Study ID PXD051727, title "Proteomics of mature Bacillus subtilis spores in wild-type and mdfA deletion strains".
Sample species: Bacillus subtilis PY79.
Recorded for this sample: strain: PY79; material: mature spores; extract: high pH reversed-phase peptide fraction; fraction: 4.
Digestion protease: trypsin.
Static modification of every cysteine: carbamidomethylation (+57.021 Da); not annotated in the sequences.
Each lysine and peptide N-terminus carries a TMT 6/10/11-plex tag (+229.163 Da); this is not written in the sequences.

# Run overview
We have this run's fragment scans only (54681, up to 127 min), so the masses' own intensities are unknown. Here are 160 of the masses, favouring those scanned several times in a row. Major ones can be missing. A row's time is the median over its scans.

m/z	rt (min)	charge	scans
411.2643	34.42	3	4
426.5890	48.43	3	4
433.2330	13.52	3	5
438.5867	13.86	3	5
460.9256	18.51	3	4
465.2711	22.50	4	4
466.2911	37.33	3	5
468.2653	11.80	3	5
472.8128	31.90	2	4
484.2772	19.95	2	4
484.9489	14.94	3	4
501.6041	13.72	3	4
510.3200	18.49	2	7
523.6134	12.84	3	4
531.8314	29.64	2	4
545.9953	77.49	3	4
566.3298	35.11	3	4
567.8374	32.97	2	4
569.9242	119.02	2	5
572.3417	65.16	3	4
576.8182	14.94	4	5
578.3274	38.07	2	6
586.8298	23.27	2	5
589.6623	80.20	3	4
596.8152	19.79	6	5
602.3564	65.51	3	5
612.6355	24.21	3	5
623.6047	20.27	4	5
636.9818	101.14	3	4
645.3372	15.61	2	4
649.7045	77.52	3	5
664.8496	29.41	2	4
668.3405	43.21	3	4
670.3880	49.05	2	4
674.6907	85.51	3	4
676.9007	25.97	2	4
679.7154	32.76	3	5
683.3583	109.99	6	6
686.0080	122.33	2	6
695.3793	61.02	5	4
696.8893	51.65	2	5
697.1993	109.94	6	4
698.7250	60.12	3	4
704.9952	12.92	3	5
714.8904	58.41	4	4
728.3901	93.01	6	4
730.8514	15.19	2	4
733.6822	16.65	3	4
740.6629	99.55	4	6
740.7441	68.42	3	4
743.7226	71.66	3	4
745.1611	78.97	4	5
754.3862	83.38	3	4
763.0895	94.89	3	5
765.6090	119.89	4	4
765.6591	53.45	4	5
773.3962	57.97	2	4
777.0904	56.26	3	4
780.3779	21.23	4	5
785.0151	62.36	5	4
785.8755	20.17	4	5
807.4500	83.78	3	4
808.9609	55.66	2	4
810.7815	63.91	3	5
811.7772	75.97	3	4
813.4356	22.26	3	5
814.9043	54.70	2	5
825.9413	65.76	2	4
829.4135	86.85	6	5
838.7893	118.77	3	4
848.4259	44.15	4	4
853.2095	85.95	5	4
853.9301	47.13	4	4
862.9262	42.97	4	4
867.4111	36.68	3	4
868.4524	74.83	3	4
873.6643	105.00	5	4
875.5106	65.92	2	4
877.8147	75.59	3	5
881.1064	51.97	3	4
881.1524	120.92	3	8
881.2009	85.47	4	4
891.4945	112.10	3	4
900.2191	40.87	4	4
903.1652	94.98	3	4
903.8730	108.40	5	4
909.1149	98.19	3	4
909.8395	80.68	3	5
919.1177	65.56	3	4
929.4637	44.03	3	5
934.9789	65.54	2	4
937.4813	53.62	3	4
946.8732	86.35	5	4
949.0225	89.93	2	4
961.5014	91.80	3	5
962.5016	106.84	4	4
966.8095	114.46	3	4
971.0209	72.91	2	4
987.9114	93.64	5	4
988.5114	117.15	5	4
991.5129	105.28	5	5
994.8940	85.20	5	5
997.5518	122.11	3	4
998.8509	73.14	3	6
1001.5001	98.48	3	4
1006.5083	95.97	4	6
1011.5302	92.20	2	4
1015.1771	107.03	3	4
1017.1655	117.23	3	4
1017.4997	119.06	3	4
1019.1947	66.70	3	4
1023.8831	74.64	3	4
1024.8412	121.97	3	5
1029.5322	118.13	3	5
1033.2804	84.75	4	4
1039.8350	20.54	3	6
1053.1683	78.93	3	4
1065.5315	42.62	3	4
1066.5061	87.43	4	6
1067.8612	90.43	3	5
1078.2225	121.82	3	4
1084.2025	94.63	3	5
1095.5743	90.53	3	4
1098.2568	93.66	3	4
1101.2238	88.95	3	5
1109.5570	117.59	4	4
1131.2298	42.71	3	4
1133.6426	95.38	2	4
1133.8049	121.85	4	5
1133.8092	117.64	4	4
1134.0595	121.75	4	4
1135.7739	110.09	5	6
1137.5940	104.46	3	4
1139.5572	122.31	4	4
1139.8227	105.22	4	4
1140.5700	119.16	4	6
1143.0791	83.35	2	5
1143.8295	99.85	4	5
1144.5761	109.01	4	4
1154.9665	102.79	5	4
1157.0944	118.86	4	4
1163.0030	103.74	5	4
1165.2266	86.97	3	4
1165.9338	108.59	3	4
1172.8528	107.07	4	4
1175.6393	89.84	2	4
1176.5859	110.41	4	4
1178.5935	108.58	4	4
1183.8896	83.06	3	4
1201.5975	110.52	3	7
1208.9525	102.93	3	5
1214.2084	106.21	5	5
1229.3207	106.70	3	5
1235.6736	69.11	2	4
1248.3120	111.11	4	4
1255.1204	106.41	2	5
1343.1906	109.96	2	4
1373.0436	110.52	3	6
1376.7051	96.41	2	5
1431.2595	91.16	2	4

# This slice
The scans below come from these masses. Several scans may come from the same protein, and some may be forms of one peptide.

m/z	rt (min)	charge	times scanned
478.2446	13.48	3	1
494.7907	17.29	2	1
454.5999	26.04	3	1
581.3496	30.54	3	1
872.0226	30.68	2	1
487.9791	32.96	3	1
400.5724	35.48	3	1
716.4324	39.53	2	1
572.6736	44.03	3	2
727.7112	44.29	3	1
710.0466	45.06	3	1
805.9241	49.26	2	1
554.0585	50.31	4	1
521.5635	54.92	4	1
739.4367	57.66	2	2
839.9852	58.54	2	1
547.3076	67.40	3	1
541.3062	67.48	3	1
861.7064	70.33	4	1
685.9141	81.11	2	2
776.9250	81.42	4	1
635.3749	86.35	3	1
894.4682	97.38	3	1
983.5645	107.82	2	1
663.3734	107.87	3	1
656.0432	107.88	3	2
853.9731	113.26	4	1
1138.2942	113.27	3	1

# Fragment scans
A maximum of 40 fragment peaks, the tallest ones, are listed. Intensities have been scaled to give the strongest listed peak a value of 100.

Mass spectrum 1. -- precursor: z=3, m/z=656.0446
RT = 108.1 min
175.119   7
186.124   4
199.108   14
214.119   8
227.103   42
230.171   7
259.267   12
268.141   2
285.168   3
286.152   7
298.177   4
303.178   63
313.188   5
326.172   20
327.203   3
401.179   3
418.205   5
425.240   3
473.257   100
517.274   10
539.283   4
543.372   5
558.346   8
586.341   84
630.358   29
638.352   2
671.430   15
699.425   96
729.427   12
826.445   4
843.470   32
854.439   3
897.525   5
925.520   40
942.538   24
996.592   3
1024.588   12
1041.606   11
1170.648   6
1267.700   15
Annotation:
175.119,y1
303.178,y2
418.205,y3
517.274,y4
630.358,y5
729.427,y6
843.470,y7
942.538,y8
1041.606,y9
1170.648,y10
1267.700,y11
473.257,b3
586.341,b4
699.425,b5
925.520,b7
1024.588,b8
285.168,y2-H2O
286.152,y2-NH3
401.179,y3-NH3
826.445,y7-NH3
558.346,a4
671.430,a5
897.525,a7
996.592,a8
186.124,internal-VN-CO
199.108,internal-PE-CO
214.119,internal-VN
227.103,internal-PE
313.188,internal-VVN
326.172,internal-PEV
327.203,internal-NVL
425.240,internal-PEVV
539.283,internal-PEVVN
638.352,internal-PEVVNV
230.171,cleaved tag
Sequences that fit:
#1 AGDIIPEVVNVLVDQR, almost certain
Protein: DNA ligase (ligA, O31498)

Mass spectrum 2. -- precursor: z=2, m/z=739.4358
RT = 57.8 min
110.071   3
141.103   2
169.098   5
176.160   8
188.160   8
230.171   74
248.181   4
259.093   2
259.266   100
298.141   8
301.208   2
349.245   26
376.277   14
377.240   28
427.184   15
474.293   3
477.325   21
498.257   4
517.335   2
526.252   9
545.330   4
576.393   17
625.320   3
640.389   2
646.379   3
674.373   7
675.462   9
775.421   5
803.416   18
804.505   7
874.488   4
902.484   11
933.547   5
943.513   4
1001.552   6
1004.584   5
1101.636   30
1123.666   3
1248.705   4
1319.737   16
Annotation:
376.277,y1
477.325,y2
576.393,y3
675.462,y4
804.505,y5
933.547,y6
1004.584,y7
1101.636,y8
377.240,b1
474.293,b2
545.330,b3
674.373,b4
803.416,b5
902.484,b6
1001.552,b7
349.245,a1
517.335,a3
646.379,a4
775.421,a5
874.488,a6
141.103,internal-PA-CO
169.098,internal-PA
259.093,internal-EE
298.141,internal-PAE
427.184,internal-PAEE
526.252,internal-PAEEV
625.320,internal-PAEEVV
230.171,cleaved tag
Sequences that fit:
#1 FPAEEVVTK, almost certain
Protein: DNA ligase (ligA, O31498)

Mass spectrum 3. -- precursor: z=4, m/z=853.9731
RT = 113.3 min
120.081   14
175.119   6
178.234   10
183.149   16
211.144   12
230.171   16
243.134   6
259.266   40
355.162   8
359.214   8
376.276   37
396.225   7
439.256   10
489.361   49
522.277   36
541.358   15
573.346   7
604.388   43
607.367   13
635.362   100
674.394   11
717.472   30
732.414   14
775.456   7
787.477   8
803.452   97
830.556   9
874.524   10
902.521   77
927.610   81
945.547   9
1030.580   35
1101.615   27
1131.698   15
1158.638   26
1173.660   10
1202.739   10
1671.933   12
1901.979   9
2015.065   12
Annotation:
175.119,y1
541.358,y4
803.452,y6
573.346,b3
674.394,b4
787.477,b5
945.547,b7
1173.660,b9
120.081,F immonium
230.171,cleaved tag
Sequences that fit:
#1 TLETLTGIDLIIDDTPEAVILSGFDPIRR, highly likely
Protein: Ribonuclease Y (rny, O31774)

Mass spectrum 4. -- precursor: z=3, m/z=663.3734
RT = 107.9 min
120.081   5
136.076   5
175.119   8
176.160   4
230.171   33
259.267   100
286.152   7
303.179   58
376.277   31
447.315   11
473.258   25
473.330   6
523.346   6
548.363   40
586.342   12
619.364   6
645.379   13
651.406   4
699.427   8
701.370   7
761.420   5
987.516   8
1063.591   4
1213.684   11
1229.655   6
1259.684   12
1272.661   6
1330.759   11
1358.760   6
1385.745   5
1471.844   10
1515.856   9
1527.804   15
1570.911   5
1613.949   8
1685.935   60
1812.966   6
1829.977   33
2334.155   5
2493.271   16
Relative to scan 1, the neutral mass is about 21.99 Da heavier. Shared peaks include scan 1's b3, b4, b5, y1 and y2.
Annotation:
175.119,y1
303.179,y2
1515.856,y13
473.258,b3
586.342,b4
699.427,b5
1259.684,b10
1358.760,b11
1471.844,b12
1570.911,b13
1685.935,b14
286.152,y2-NH3
1272.661,y11-NH3
1385.745,y12-NH3
1330.759,a11
230.171,cleaved tag
Sequences that fit:
#1 AGDIIPEVVNVLVDQR and a sodium ion in place of a proton (+21.982 Da), position not fixed by the fragments, highly likely
Protein: DNA ligase (ligA, O31498)

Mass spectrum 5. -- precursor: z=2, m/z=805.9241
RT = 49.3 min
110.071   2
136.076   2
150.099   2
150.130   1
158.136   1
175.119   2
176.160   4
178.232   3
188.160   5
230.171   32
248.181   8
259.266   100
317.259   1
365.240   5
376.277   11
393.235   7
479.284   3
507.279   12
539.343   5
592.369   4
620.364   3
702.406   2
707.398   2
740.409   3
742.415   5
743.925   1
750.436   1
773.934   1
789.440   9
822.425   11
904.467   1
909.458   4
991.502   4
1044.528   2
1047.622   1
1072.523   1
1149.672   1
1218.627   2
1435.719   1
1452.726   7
Annotation:
376.277,y1
539.343,y2
702.406,y3
789.440,y4
904.467,y5
991.502,y6
1218.627,y8
393.235,b1
507.279,b2
620.364,b3
707.398,b4
822.425,b5
909.458,b6
1072.523,b7
365.240,a1
479.284,a2
592.369,a3
1044.528,a7
136.076,Y immonium
230.171,cleaved tag
Sequences that fit:
#1 YNISDSYYK, almost certain
Protein: Uncharacterized lipoprotein YerH (yerH, O34629)

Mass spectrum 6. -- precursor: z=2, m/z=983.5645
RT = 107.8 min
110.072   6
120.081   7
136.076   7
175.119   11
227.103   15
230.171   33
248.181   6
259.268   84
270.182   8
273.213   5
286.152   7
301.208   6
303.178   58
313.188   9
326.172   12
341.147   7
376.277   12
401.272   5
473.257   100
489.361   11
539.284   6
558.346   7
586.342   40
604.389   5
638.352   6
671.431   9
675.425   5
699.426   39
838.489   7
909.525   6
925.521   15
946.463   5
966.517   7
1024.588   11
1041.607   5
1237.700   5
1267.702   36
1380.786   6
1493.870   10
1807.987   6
The same neutral mass as scan 1, in a different charge state and at about the same time. Recurring here: scan 1's b4, b5, b7, b8, y1, y2, y9 and y11.
Annotation:
175.119,y1
303.178,y2
1041.607,y9
1267.702,y11
1380.786,y12
1493.870,y13
301.208,b1
473.257,b3
586.342,b4
699.426,b5
925.521,b7
1024.588,b8
1237.700,b10
286.152,y2-NH3
273.213,a1
558.346,a4
671.431,a5
227.103,internal-PE
313.188,internal-VVN
326.172,internal-PEV
539.284,internal-PEVVN
638.352,internal-PEVVNV
230.171,cleaved tag
Sequences that fit:
#1 AGDIIPEVVNVLVDQR, almost certain
Protein: DNA ligase (ligA, O31498)

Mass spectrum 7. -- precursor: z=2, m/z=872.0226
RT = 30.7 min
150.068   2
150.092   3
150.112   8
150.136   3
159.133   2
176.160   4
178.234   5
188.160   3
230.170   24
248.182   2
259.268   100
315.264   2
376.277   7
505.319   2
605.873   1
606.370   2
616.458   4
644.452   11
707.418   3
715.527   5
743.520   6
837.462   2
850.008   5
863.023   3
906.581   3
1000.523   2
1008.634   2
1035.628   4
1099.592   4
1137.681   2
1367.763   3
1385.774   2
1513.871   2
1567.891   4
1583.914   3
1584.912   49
Annotation:
376.277,y1
505.319,y2
606.370,y3
707.418,y4
644.452,b2
743.520,b3
906.581,b4
1035.628,b5
616.458,a2
715.527,a3
230.170,cleaved tag
Sequences that fit:
#1 GKVYETTEK as its M+1 isotope, almost certain
Protein: GTPase Der (der, P50743)

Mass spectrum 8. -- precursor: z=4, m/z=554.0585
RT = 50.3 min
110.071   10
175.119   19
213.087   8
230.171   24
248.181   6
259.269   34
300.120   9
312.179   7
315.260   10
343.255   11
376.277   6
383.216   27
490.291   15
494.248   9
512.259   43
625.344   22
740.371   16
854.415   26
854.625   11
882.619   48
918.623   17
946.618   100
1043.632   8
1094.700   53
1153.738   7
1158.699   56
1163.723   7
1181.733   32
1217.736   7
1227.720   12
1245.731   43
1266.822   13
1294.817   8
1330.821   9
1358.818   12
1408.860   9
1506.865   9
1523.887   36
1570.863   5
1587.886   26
Annotation:
175.119,y1
312.179,y2
383.216,y3
512.259,y4
625.344,y5
740.371,y6
854.415,y7
343.255,b1
490.291,b2
946.618,b4
1158.699,b6
1245.731,b7
1358.818,b8
1587.886,b10
494.248,y4-H2O
882.619,b4-CH4SO
1094.700,b6-CH4SO
1181.733,b7-CH4SO
1227.720,b7-H2O
1294.817,b8-CH4SO
1408.860,b9-CH4SO
1523.887,b10-CH4SO
1570.863,b10-NH3
315.260,a1
918.623,a4
1217.736,a7
1330.821,a8
213.087,internal-PD
300.120,internal-PDS
110.071,H immonium
230.171,cleaved tag
Sequences that fit:
#1 IM[Oxidation]VKPDSINDLEAHR as its M+1 isotope, almost certain
Protein: Ribonuclease Y (rny, O31774)

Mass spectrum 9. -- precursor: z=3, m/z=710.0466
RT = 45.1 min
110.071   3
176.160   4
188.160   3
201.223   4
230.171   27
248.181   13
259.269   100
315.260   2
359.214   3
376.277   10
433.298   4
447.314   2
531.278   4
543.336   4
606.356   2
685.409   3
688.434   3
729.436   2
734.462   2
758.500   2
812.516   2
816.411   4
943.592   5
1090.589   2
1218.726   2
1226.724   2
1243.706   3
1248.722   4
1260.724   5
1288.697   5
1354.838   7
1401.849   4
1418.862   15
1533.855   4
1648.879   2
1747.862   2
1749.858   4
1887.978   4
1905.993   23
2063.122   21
Annotation:
376.277,y1
531.278,b2
816.411,b5
1288.697,b7
606.356,y3-H2O
1248.722,y7-CH4SO
1533.855,y10-CH4SO
1648.879,y11-CH4SO
230.171,cleaved tag
Sequences that fit:
#1 WDAVDKDESTM[Oxidation]K, highly likely
Protein: GTPase Der (der, P50743)

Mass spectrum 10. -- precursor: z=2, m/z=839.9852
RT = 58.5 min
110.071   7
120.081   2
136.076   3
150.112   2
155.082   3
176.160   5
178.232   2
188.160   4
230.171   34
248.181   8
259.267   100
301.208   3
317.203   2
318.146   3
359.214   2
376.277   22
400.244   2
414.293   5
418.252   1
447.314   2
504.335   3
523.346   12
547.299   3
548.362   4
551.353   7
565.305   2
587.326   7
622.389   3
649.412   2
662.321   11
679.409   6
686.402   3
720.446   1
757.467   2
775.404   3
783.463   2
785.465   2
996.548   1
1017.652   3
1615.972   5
Annotation:
376.277,y1
504.335,y2
1017.652,y7
317.203,b1
418.252,b2
547.299,b3
662.321,b4
775.404,b5
400.244,b2-H2O
230.171,cleaved tag
Sequences that fit:
#1 STEN[Deamidated]LISSIQK, almost certain
Protein: DNA ligase (ligA, O31498)

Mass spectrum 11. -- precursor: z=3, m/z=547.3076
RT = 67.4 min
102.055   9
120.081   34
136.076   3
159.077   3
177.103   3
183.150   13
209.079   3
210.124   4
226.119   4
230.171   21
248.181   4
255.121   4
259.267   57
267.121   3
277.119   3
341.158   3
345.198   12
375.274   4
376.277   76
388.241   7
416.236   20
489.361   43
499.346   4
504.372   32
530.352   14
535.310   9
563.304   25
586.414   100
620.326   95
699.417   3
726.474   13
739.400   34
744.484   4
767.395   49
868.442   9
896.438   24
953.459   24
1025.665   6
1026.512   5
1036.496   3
Annotation:
376.277,y1
489.361,y2
586.414,y3
744.484,y5
345.198,b1
416.236,b2
563.304,b3
620.326,b4
767.395,b5
896.438,b6
953.459,b7
726.474,y5-H2O
1036.496,b8-H2O
388.241,a2
535.310,a3
739.400,a5
868.442,a6
159.077,internal-GT
277.119,internal-FE
102.055,E immonium
120.081,F immonium
230.171,cleaved tag
Sequences that fit:
#1 DAFGFEGTPIK, almost certain
Protein: GTPase Der (der, P50743)

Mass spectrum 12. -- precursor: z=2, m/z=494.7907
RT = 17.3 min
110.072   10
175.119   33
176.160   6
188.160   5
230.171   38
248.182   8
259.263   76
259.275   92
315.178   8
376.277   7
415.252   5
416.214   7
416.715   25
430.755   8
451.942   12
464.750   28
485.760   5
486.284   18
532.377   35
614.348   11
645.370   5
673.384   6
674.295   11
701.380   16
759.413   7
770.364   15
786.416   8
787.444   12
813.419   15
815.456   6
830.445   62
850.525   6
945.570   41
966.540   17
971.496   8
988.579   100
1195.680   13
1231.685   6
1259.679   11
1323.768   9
Annotation:
175.119,y1
645.370,y7
415.252,b2
486.284,b3
614.348,b5
701.380,b6
673.384,a6
988.579,precursor
230.171,cleaved tag
Sequences that fit:
#1 NAAAGSLR, highly likely
Protein: DNA ligase (ligA, O31498)

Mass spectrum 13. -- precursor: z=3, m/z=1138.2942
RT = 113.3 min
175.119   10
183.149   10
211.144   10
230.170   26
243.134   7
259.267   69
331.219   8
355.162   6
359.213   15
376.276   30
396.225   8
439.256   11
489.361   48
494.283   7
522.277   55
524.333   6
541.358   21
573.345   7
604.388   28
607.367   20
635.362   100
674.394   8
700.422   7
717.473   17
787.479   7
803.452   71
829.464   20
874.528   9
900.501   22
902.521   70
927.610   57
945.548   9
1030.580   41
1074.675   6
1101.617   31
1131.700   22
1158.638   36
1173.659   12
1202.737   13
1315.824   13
Same neutral mass as scan 3, at another charge and at about the same time. Shared peaks include that scan's b3, b4, b5, b7, b9, y1, y4 and y6.
Annotation:
175.119,y1
541.358,y4
803.452,y6
331.219,b1
573.345,b3
674.394,b4
787.479,b5
945.548,b7
1173.659,b9
524.333,y4-NH3
230.170,cleaved tag
Sequences that fit:
#1 TLETLTGIDLIIDDTPEAVILSGFDPIRR, highly likely
Protein: Ribonuclease Y (rny, O31774)
Another precursor seems to contribute: EYIPAVQAGLEDALENGVLAGFPLIDIK (3+, m/z 1138.63): y1 376.276, y2 489.361, b2 522.277, y3 604.388, b3 635.362, y4 717.473, b6 902.521, y6 927.610, b7 1030.580, y7 1074.675, b8 1101.617, y8 1131.700, b9 1158.638, y9 1202.737, y10 1315.824

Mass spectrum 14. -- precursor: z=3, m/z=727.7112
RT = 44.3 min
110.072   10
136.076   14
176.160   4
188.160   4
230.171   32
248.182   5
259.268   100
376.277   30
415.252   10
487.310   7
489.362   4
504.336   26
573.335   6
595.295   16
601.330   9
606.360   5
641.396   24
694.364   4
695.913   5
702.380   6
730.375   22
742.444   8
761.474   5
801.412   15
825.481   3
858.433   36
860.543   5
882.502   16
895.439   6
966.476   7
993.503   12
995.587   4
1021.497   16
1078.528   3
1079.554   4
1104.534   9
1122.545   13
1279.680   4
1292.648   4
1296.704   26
Annotation:
376.277,y1
504.336,y2
641.396,y3
742.444,y4
415.252,b2
601.330,b3
730.375,b4
801.412,b5
858.433,b6
1021.497,b7
1122.545,b8
1292.648,b10
487.310,y2-NH3
825.481,y5-CH4SO
882.502,y6-CH4SO
995.587,y7-CH4SO
1104.534,b8-H2O
573.335,a3
702.380,a4
993.503,a7
110.072,H immonium
136.076,Y immonium
230.171,cleaved tag
Sequences that fit:
#1 GQWEAGYTIGM[Oxidation]THQK, almost certain
Protein: L-cystine transport system permease protein TcyB (tcyB, P42200)

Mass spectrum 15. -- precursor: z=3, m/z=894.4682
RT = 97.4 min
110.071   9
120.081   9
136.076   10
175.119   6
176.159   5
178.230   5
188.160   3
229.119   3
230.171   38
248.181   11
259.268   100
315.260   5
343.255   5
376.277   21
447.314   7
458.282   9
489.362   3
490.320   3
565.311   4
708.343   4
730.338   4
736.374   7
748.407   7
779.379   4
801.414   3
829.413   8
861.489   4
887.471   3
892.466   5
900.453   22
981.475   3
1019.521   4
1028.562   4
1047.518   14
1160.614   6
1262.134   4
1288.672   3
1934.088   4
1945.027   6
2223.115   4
Annotation:
376.277,y1
447.314,y2
748.407,y5
861.489,y6
730.338,b4
829.413,b5
900.453,b6
1047.518,b7
1160.614,b8
1288.672,b10
801.414,a5
1019.521,a7
110.071,H immonium
120.081,F immonium
230.171,cleaved tag
Sequences that fit:
#1 HSM[Oxidation]EVAFLAGLMASELGEDAK as its M+1 isotope, almost certain
Protein: Ribonuclease Y (rny, O31774)

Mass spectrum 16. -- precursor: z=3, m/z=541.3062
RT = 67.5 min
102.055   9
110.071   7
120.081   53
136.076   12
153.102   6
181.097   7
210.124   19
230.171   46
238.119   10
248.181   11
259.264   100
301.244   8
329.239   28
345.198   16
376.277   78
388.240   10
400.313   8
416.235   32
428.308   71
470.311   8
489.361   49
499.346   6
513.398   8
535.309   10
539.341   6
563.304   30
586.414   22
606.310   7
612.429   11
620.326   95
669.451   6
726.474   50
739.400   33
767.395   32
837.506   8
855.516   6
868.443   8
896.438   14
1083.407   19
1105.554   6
Against scan 11, this peptide measures about 18.00 Da lighter. Recurring here: scan 11's b2, b3, b4, b5, b6, y1, y2 and y3. Shifted by that mass: scan 11's y5 to 726.474.
Annotation:
376.277,y1
489.361,y2
586.414,y3
669.451,y4
726.474,y5
855.516,y6
345.198,b1
416.235,b2
563.304,b3
620.326,b4
767.395,b5
896.438,b6
837.506,y6-H2O
388.240,a2
739.400,a5
868.443,a6
153.102,internal-T[Dehydrated]P-CO
181.097,internal-T[Dehydrated]P
238.119,internal-GT[Dehydrated]P
102.055,E immonium
120.081,F immonium
230.171,cleaved tag
Sequences that fit:
#1 DAFGFEGT[Dehydrated]PIK, highly likely
Protein: GTPase Der (der, P50743)

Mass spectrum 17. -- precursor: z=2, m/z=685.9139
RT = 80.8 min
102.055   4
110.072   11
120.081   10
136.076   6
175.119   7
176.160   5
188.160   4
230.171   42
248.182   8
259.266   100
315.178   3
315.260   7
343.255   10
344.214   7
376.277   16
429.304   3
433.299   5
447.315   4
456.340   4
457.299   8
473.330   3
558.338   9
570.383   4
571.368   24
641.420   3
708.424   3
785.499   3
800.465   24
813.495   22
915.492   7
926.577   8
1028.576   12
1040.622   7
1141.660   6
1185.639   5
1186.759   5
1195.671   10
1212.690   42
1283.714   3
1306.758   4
Annotation:
175.119,y1
558.338,y5
800.465,y7
915.492,y8
1028.576,y9
343.255,b1
456.340,b2
571.368,b3
813.495,b5
926.577,b6
1040.622,b7
315.260,a1
785.499,a5
102.055,E immonium
230.171,cleaved tag
Sequences that fit:
#1 LLDIELNVGR, almost certain
Protein: DNA ligase (ligA, O31498)

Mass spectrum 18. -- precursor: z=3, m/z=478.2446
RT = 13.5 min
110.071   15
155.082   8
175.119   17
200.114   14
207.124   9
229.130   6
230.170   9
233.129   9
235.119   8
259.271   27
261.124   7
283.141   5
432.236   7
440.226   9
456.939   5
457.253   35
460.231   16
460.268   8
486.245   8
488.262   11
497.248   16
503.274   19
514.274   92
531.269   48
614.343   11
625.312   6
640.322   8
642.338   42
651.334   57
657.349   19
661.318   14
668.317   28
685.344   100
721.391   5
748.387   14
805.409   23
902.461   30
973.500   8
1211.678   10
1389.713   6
Annotation: -
Sequences that fit: no confident match

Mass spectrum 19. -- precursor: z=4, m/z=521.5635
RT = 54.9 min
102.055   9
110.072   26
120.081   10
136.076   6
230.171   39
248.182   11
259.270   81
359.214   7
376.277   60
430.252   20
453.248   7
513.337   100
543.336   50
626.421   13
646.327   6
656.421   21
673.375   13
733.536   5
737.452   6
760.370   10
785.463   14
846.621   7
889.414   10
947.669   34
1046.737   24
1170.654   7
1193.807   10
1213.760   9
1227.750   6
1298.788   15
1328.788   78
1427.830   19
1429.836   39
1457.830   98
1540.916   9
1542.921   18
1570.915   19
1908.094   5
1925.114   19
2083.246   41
Annotation:
376.277,y1
513.337,y2
626.421,y3
1227.750,y6
1298.788,y7
1427.830,y8
1540.916,y9
359.214,b1
430.252,b2
543.336,b3
656.421,b4
785.463,b5
1213.760,b7
1328.788,b8
1457.830,b9
1570.915,b10
737.452,y4-H2O
1429.836,a9
1542.921,a10
2083.246,precursor
673.375,internal-EAKD
102.055,E immonium
110.072,H immonium
230.171,cleaved tag
Sequences that fit:
#1 EALLEAKDEIHK, almost certain
Protein: Ribonuclease Y (rny, O31774)

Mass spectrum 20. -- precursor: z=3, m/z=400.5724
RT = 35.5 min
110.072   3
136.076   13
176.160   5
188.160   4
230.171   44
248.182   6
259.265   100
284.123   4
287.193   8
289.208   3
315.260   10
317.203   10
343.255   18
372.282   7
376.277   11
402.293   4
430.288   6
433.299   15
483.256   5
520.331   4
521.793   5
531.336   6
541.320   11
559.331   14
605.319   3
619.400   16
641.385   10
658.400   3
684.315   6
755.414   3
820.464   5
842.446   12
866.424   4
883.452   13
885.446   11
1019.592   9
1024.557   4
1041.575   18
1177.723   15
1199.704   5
Annotation:
376.277,y1
433.299,y2
520.331,y3
343.255,b1
430.288,b2
315.260,a1
402.293,a2
1199.704,precursor
136.076,Y immonium
230.171,cleaved tag
Sequences that fit:
#1 ISSYSGK, more likely than not
Protein: Uncharacterized protein YdfE (ydfE, P96682), if the peptide is right

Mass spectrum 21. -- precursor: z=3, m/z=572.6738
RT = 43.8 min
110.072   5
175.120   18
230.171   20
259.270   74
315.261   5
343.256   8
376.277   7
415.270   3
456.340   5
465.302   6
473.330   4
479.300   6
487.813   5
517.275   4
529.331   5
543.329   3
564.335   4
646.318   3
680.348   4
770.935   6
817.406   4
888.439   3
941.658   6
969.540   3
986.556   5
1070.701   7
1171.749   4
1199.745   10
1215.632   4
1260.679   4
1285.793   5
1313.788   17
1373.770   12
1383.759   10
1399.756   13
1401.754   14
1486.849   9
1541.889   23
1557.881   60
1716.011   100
Annotation:
175.120,y1
517.275,y4
646.318,y5
1260.679,y8
1373.770,y9
343.256,b1
456.340,b2
941.658,b4
1070.701,b5
1199.745,b6
1313.788,b7
1541.889,b9
315.261,a1
1171.749,a6
1285.793,a7
1716.011,precursor
230.171,cleaved tag
Sequences that fit:
#1 LLQKEENLDR, almost certain
Protein: Ribonuclease Y (rny, O31774)

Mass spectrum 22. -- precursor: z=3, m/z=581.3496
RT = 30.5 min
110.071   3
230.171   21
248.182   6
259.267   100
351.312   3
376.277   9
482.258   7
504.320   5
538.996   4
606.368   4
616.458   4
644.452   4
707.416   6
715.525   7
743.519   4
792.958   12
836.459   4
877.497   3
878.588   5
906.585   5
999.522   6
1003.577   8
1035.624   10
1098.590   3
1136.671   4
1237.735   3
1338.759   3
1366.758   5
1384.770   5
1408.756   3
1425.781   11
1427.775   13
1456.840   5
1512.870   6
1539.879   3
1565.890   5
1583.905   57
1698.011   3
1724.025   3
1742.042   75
Annotation:
376.277,y1
606.368,y3
707.416,y4
836.459,y5
999.522,y6
1098.590,y7
644.452,b2
743.519,b3
906.585,b4
1035.624,b5
1136.671,b6
1366.758,b8
616.458,a2
715.525,a3
878.588,a4
1742.042,precursor
230.171,cleaved tag
Sequences that fit:
#1 GKVYETTEK, almost certain
Protein: GTPase Der (der, P50743)

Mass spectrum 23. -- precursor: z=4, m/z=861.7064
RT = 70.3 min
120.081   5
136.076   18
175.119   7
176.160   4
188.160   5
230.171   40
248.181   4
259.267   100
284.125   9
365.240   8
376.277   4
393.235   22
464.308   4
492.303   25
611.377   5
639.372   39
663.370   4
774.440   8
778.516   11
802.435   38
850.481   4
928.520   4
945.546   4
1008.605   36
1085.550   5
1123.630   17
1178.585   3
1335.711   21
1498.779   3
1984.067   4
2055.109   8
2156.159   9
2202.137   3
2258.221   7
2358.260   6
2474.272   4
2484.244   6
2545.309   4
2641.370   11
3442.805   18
Annotation:
175.119,y1
778.516,y4
1008.605,y6
1123.630,y7
1335.711,y9
1498.779,y10
928.520,y11²⁺
2258.221,y15
2474.272,y17
2545.309,y18
393.235,b1
492.303,b2
639.372,b3
802.435,b4
1085.550,b7
365.240,a1
464.308,a2
611.377,a3
774.440,a4
284.125,internal-PAD
120.081,F immonium
136.076,Y immonium
230.171,cleaved tag
Sequences that fit:
#1 YVFYPADTTTAEKYPDDTEVFKR, almost certain
Protein: Uncharacterized lipoprotein YerH (yerH, O34629)

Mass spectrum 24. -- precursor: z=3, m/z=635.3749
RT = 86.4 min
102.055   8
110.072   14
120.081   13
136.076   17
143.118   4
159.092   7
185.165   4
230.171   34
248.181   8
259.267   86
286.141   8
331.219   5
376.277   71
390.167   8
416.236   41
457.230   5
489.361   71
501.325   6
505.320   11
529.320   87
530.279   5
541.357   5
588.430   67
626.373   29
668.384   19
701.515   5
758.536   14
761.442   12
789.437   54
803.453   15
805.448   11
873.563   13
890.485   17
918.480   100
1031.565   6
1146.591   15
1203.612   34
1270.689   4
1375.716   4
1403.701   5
Annotation:
376.277,y1
489.361,y2
588.430,y3
701.515,y4
758.536,y5
873.563,y6
416.236,b2
529.320,b3
626.373,b4
789.437,b5
918.480,b6
1031.565,b7
1146.591,b8
1203.612,b9
501.325,a3
761.442,a5
890.485,a6
286.141,internal-IDG
390.167,internal-PYE
102.055,E immonium
136.076,Y immonium
230.171,cleaved tag
Sequences that fit:
#1 ADLPYEIDGIVIK, almost certain
Protein: DNA ligase (ligA, O31498)

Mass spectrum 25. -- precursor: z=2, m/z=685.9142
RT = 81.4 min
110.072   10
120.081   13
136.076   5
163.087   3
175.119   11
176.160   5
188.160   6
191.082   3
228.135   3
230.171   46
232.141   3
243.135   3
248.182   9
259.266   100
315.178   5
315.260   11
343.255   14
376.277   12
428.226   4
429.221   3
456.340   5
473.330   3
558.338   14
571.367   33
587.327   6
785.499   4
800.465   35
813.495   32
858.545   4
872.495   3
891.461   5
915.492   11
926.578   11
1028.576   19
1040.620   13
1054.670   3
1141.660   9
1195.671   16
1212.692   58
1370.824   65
Same precursor as scan 17. Recurring here: scan 17's b5, b6, b7, y1, y5, y7, y8 and y9.
Annotation:
175.119,y1
232.141,y2
558.338,y5
800.465,y7
915.492,y8
1028.576,y9
343.255,b1
456.340,b2
571.367,b3
813.495,b5
926.578,b6
1040.620,b7
428.226,y4-NH3
315.260,a1
785.499,a5
1370.824,precursor
230.171,cleaved tag
Sequences that fit:
#1 LLDIELNVGR, almost certain
Protein: DNA ligase (ligA, O31498)

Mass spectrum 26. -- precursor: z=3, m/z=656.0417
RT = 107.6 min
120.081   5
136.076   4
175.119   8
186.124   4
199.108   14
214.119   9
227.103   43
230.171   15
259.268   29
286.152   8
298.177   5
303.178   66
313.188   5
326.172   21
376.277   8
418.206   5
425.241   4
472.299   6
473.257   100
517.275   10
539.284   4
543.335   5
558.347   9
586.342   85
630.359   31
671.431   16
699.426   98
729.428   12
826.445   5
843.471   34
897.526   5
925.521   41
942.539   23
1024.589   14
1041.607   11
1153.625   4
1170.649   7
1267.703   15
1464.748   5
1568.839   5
Same precursor as scan 1. The peaks in common include that scan's y4, y5, y6, y7, y8, y9, y10 and y11.
Annotation:
175.119,y1
303.178,y2
418.206,y3
517.275,y4
630.359,y5
729.428,y6
843.471,y7
942.539,y8
1041.607,y9
1170.649,y10
1267.703,y11
473.257,b3
586.342,b4
699.426,b5
925.521,b7
1024.589,b8
286.152,y2-NH3
826.445,y7-NH3
1153.625,y10-NH3
558.347,a4
671.431,a5
897.526,a7
186.124,internal-VN-CO
199.108,internal-PE-CO
214.119,internal-VN
227.103,internal-PE
313.188,internal-VVN
326.172,internal-PEV
425.241,internal-PEVV
539.284,internal-PEVVN
230.171,cleaved tag
Sequences that fit:
#1 AGDIIPEVVNVLVDQR, almost certain
Protein: DNA ligase (ligA, O31498)

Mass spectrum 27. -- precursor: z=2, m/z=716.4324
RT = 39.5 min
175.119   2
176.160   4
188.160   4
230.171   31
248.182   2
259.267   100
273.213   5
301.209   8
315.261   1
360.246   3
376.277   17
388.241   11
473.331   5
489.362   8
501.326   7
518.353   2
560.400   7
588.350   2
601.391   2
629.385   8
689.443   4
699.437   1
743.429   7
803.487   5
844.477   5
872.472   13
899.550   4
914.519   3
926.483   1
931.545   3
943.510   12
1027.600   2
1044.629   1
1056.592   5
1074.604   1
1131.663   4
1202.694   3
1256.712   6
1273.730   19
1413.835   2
Annotation:
376.277,y1
489.362,y2
560.400,y3
689.443,y4
803.487,y5
931.545,y6
1044.629,y7
1131.663,y8
301.209,b1
388.241,b2
501.326,b3
629.385,b4
743.429,b5
872.472,b6
943.510,b7
1056.592,b8
914.519,y6-NH3
1027.600,y7-NH3
926.483,b7-NH3
273.213,a1
360.246,a2
473.331,a3
601.391,a4
844.477,a6
230.171,cleaved tag
Sequences that fit:
#1 ASLQNEAIK, almost certain
Protein: Uncharacterized protein YqeY (yqeY, P54464)

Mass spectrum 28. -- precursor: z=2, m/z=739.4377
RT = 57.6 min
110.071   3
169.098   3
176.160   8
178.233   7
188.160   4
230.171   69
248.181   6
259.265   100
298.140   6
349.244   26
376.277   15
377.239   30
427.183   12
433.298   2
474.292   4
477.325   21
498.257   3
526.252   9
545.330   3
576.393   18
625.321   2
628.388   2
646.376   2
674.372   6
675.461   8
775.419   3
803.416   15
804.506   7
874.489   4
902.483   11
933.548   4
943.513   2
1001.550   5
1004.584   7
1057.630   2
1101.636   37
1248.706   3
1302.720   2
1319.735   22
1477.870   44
The same precursor as scan 2 and at about the same time. The peaks in common include scan 2's y1, y2, y3, y4, y5, y6, y7 and y8.
Annotation:
376.277,y1
477.325,y2
576.393,y3
675.461,y4
804.506,y5
933.548,y6
1004.584,y7
1101.636,y8
377.239,b1
474.292,b2
545.330,b3
674.372,b4
803.416,b5
902.483,b6
1001.550,b7
349.244,a1
646.376,a4
775.419,a5
874.489,a6
1477.870,precursor
169.098,internal-PA
298.140,internal-PAE
427.183,internal-PAEE
526.252,internal-PAEEV
625.321,internal-PAEEVV
230.171,cleaved tag
Sequences that fit:
#1 FPAEEVVTK, almost certain
Protein: DNA ligase (ligA, O31498)

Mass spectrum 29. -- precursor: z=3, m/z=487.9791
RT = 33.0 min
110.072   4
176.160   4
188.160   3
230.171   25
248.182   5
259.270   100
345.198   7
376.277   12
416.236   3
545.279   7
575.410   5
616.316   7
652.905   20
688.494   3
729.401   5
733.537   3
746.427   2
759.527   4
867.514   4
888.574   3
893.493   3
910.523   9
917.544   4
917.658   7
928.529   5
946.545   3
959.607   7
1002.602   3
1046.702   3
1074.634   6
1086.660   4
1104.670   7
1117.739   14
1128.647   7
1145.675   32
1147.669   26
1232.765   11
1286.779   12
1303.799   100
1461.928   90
Annotation:
376.277,y1
733.537,y2
917.658,y4
1046.702,y5
1117.739,y6
345.198,b1
416.236,b2
545.279,b3
616.316,b4
729.401,b5
1086.660,b6
1461.928,precursor
230.171,cleaved tag
Sequences that fit:
#1 DAEALKK, highly likely
Protein: Ribonuclease Y (rny, O31774)

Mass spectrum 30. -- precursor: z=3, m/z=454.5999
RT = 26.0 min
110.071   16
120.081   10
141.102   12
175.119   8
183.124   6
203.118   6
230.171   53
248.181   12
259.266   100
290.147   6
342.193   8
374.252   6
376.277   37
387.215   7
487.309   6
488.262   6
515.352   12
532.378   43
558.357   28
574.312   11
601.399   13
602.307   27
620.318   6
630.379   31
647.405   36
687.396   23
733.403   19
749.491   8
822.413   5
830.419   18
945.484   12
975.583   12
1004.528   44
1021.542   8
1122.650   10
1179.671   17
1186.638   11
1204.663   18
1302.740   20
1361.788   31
Annotation:
376.277,y1
532.378,y2
647.405,y3
488.262,b2
602.307,b3
830.419,b5
515.352,y2-NH3
630.379,y3-NH3
574.312,a3
1361.788,precursor
230.171,cleaved tag
Sequences that fit:
#1 EENLDRK, almost certain
Protein: Ribonuclease Y (rny, O31774)

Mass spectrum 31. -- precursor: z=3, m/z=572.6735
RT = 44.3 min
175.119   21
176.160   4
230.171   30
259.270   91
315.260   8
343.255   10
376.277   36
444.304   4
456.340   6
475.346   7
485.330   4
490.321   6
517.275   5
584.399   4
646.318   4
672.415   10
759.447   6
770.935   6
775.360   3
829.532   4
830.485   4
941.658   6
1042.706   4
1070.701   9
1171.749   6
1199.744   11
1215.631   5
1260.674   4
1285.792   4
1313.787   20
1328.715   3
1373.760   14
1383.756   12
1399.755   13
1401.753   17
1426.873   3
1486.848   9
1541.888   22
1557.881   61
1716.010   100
Same precursor as scan 21. The peaks in common include that scan's b6, b7, b9, y1, y4, y5, y8 and y9.
Annotation:
175.119,y1
517.275,y4
646.318,y5
775.360,y6
1260.674,y8
1373.760,y9
343.255,b1
456.340,b2
584.399,b3
941.658,b4
1070.701,b5
1199.744,b6
1313.787,b7
1426.873,b8
1541.888,b9
315.260,a1
1042.706,a5
1171.749,a6
1285.792,a7
1716.010,precursor
230.171,cleaved tag
Sequences that fit:
#1 LLQKEENLDR, almost certain
Protein: Ribonuclease Y (rny, O31774)

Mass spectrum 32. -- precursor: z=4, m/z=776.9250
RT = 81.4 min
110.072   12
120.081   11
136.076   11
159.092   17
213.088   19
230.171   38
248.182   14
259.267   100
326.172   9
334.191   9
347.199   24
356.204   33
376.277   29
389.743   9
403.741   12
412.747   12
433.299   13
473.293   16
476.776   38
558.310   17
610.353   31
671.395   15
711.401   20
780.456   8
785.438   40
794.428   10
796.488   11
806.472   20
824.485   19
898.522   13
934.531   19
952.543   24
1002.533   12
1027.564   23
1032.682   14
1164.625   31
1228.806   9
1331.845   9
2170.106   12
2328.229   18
Annotation:
376.277,y1
1032.682,y5
558.310,b3
671.395,b4
785.438,b5
898.522,b6
1027.564,b7
1228.806,y7-CH4SO
159.092,W immonium
230.171,cleaved tag
Sequences that fit:
#1 AQELNIEVWNEEQLM[Oxidation]GELKK, highly likely
Protein: DNA ligase (ligA, O31498)

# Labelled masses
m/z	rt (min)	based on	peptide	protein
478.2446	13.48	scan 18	no label	-
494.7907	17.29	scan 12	NAAAGSLR	ligA
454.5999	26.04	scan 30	EENLDRK	rny
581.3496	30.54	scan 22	GKVYETTEK	der
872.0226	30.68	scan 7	GKVYETTEK as its M+1 isotope	der
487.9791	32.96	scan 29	DAEALKK	rny
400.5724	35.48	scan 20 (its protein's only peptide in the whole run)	ISSYSGK (uncertain)	ydfE, if the peptide is right (rests on one peptide)
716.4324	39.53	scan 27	ASLQNEAIK	yqeY
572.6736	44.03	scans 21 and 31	LLQKEENLDR	rny
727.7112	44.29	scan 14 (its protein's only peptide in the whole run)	GQWEAGYTIGM[Oxidation]THQK	tcyB (rests on one peptide)
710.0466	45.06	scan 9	WDAVDKDESTM[Oxidation]K	der
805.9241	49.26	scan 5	YNISDSYYK	yerH
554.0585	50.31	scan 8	IM[Oxidation]VKPDSINDLEAHR as its M+1 isotope	rny
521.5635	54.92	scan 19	EALLEAKDEIHK	rny
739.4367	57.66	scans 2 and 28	FPAEEVVTK	ligA
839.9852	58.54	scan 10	STEN[Deamidated]LISSIQK	ligA
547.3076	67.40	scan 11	DAFGFEGTPIK	der
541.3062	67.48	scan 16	DAFGFEGT[Dehydrated]PIK	der
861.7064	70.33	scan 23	YVFYPADTTTAEKYPDDTEVFKR	yerH
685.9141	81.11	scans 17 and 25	LLDIELNVGR	ligA
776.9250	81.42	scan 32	AQELNIEVWNEEQLM[Oxidation]GELKK	ligA
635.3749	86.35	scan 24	ADLPYEIDGIVIK	ligA
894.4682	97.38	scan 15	HSM[Oxidation]EVAFLAGLMASELGEDAK as its M+1 isotope	rny
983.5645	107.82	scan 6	AGDIIPEVVNVLVDQR	ligA
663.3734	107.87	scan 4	AGDIIPEVVNVLVDQR + a sodium ion in place of a proton (+21.982 Da) (site open)	ligA
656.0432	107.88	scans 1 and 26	AGDIIPEVVNVLVDQR	ligA
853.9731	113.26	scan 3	TLETLTGIDLIIDDTPEAVILSGFDPIRR	rny
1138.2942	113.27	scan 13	TLETLTGIDLIIDDTPEAVILSGFDPIRR	rny

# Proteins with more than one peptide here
- Scans 1, 2, 4, 6, 10, 12, 17, 24, 25, 26, 28 and 32: 7 peptides of DNA ligase (ligA, O31498). These scans cover residues 198-205, 274-286, 311-329, 376-391, 487-497 and 649-668 of its 668 residues.
- Scans 3, 8, 13, 15, 19, 21, 29, 30 and 31: 7 peptides of Ribonuclease Y (rny, O31774). These scans cover residues 50-68, 91-101, 235-263, 339-359 and 472-486 of its 520 residues.
- Scans 5 and 23: 2 peptides of Uncharacterized lipoprotein YerH (yerH, O34629). These scans cover residues 47-55 and 280-302 of its 396 residues.
- Scans 7, 9, 11, 16 and 22: 3 peptides of GTPase Der (der, P50743). These scans cover residues 237-245, 296-307 and 419-429 of its 436 residues.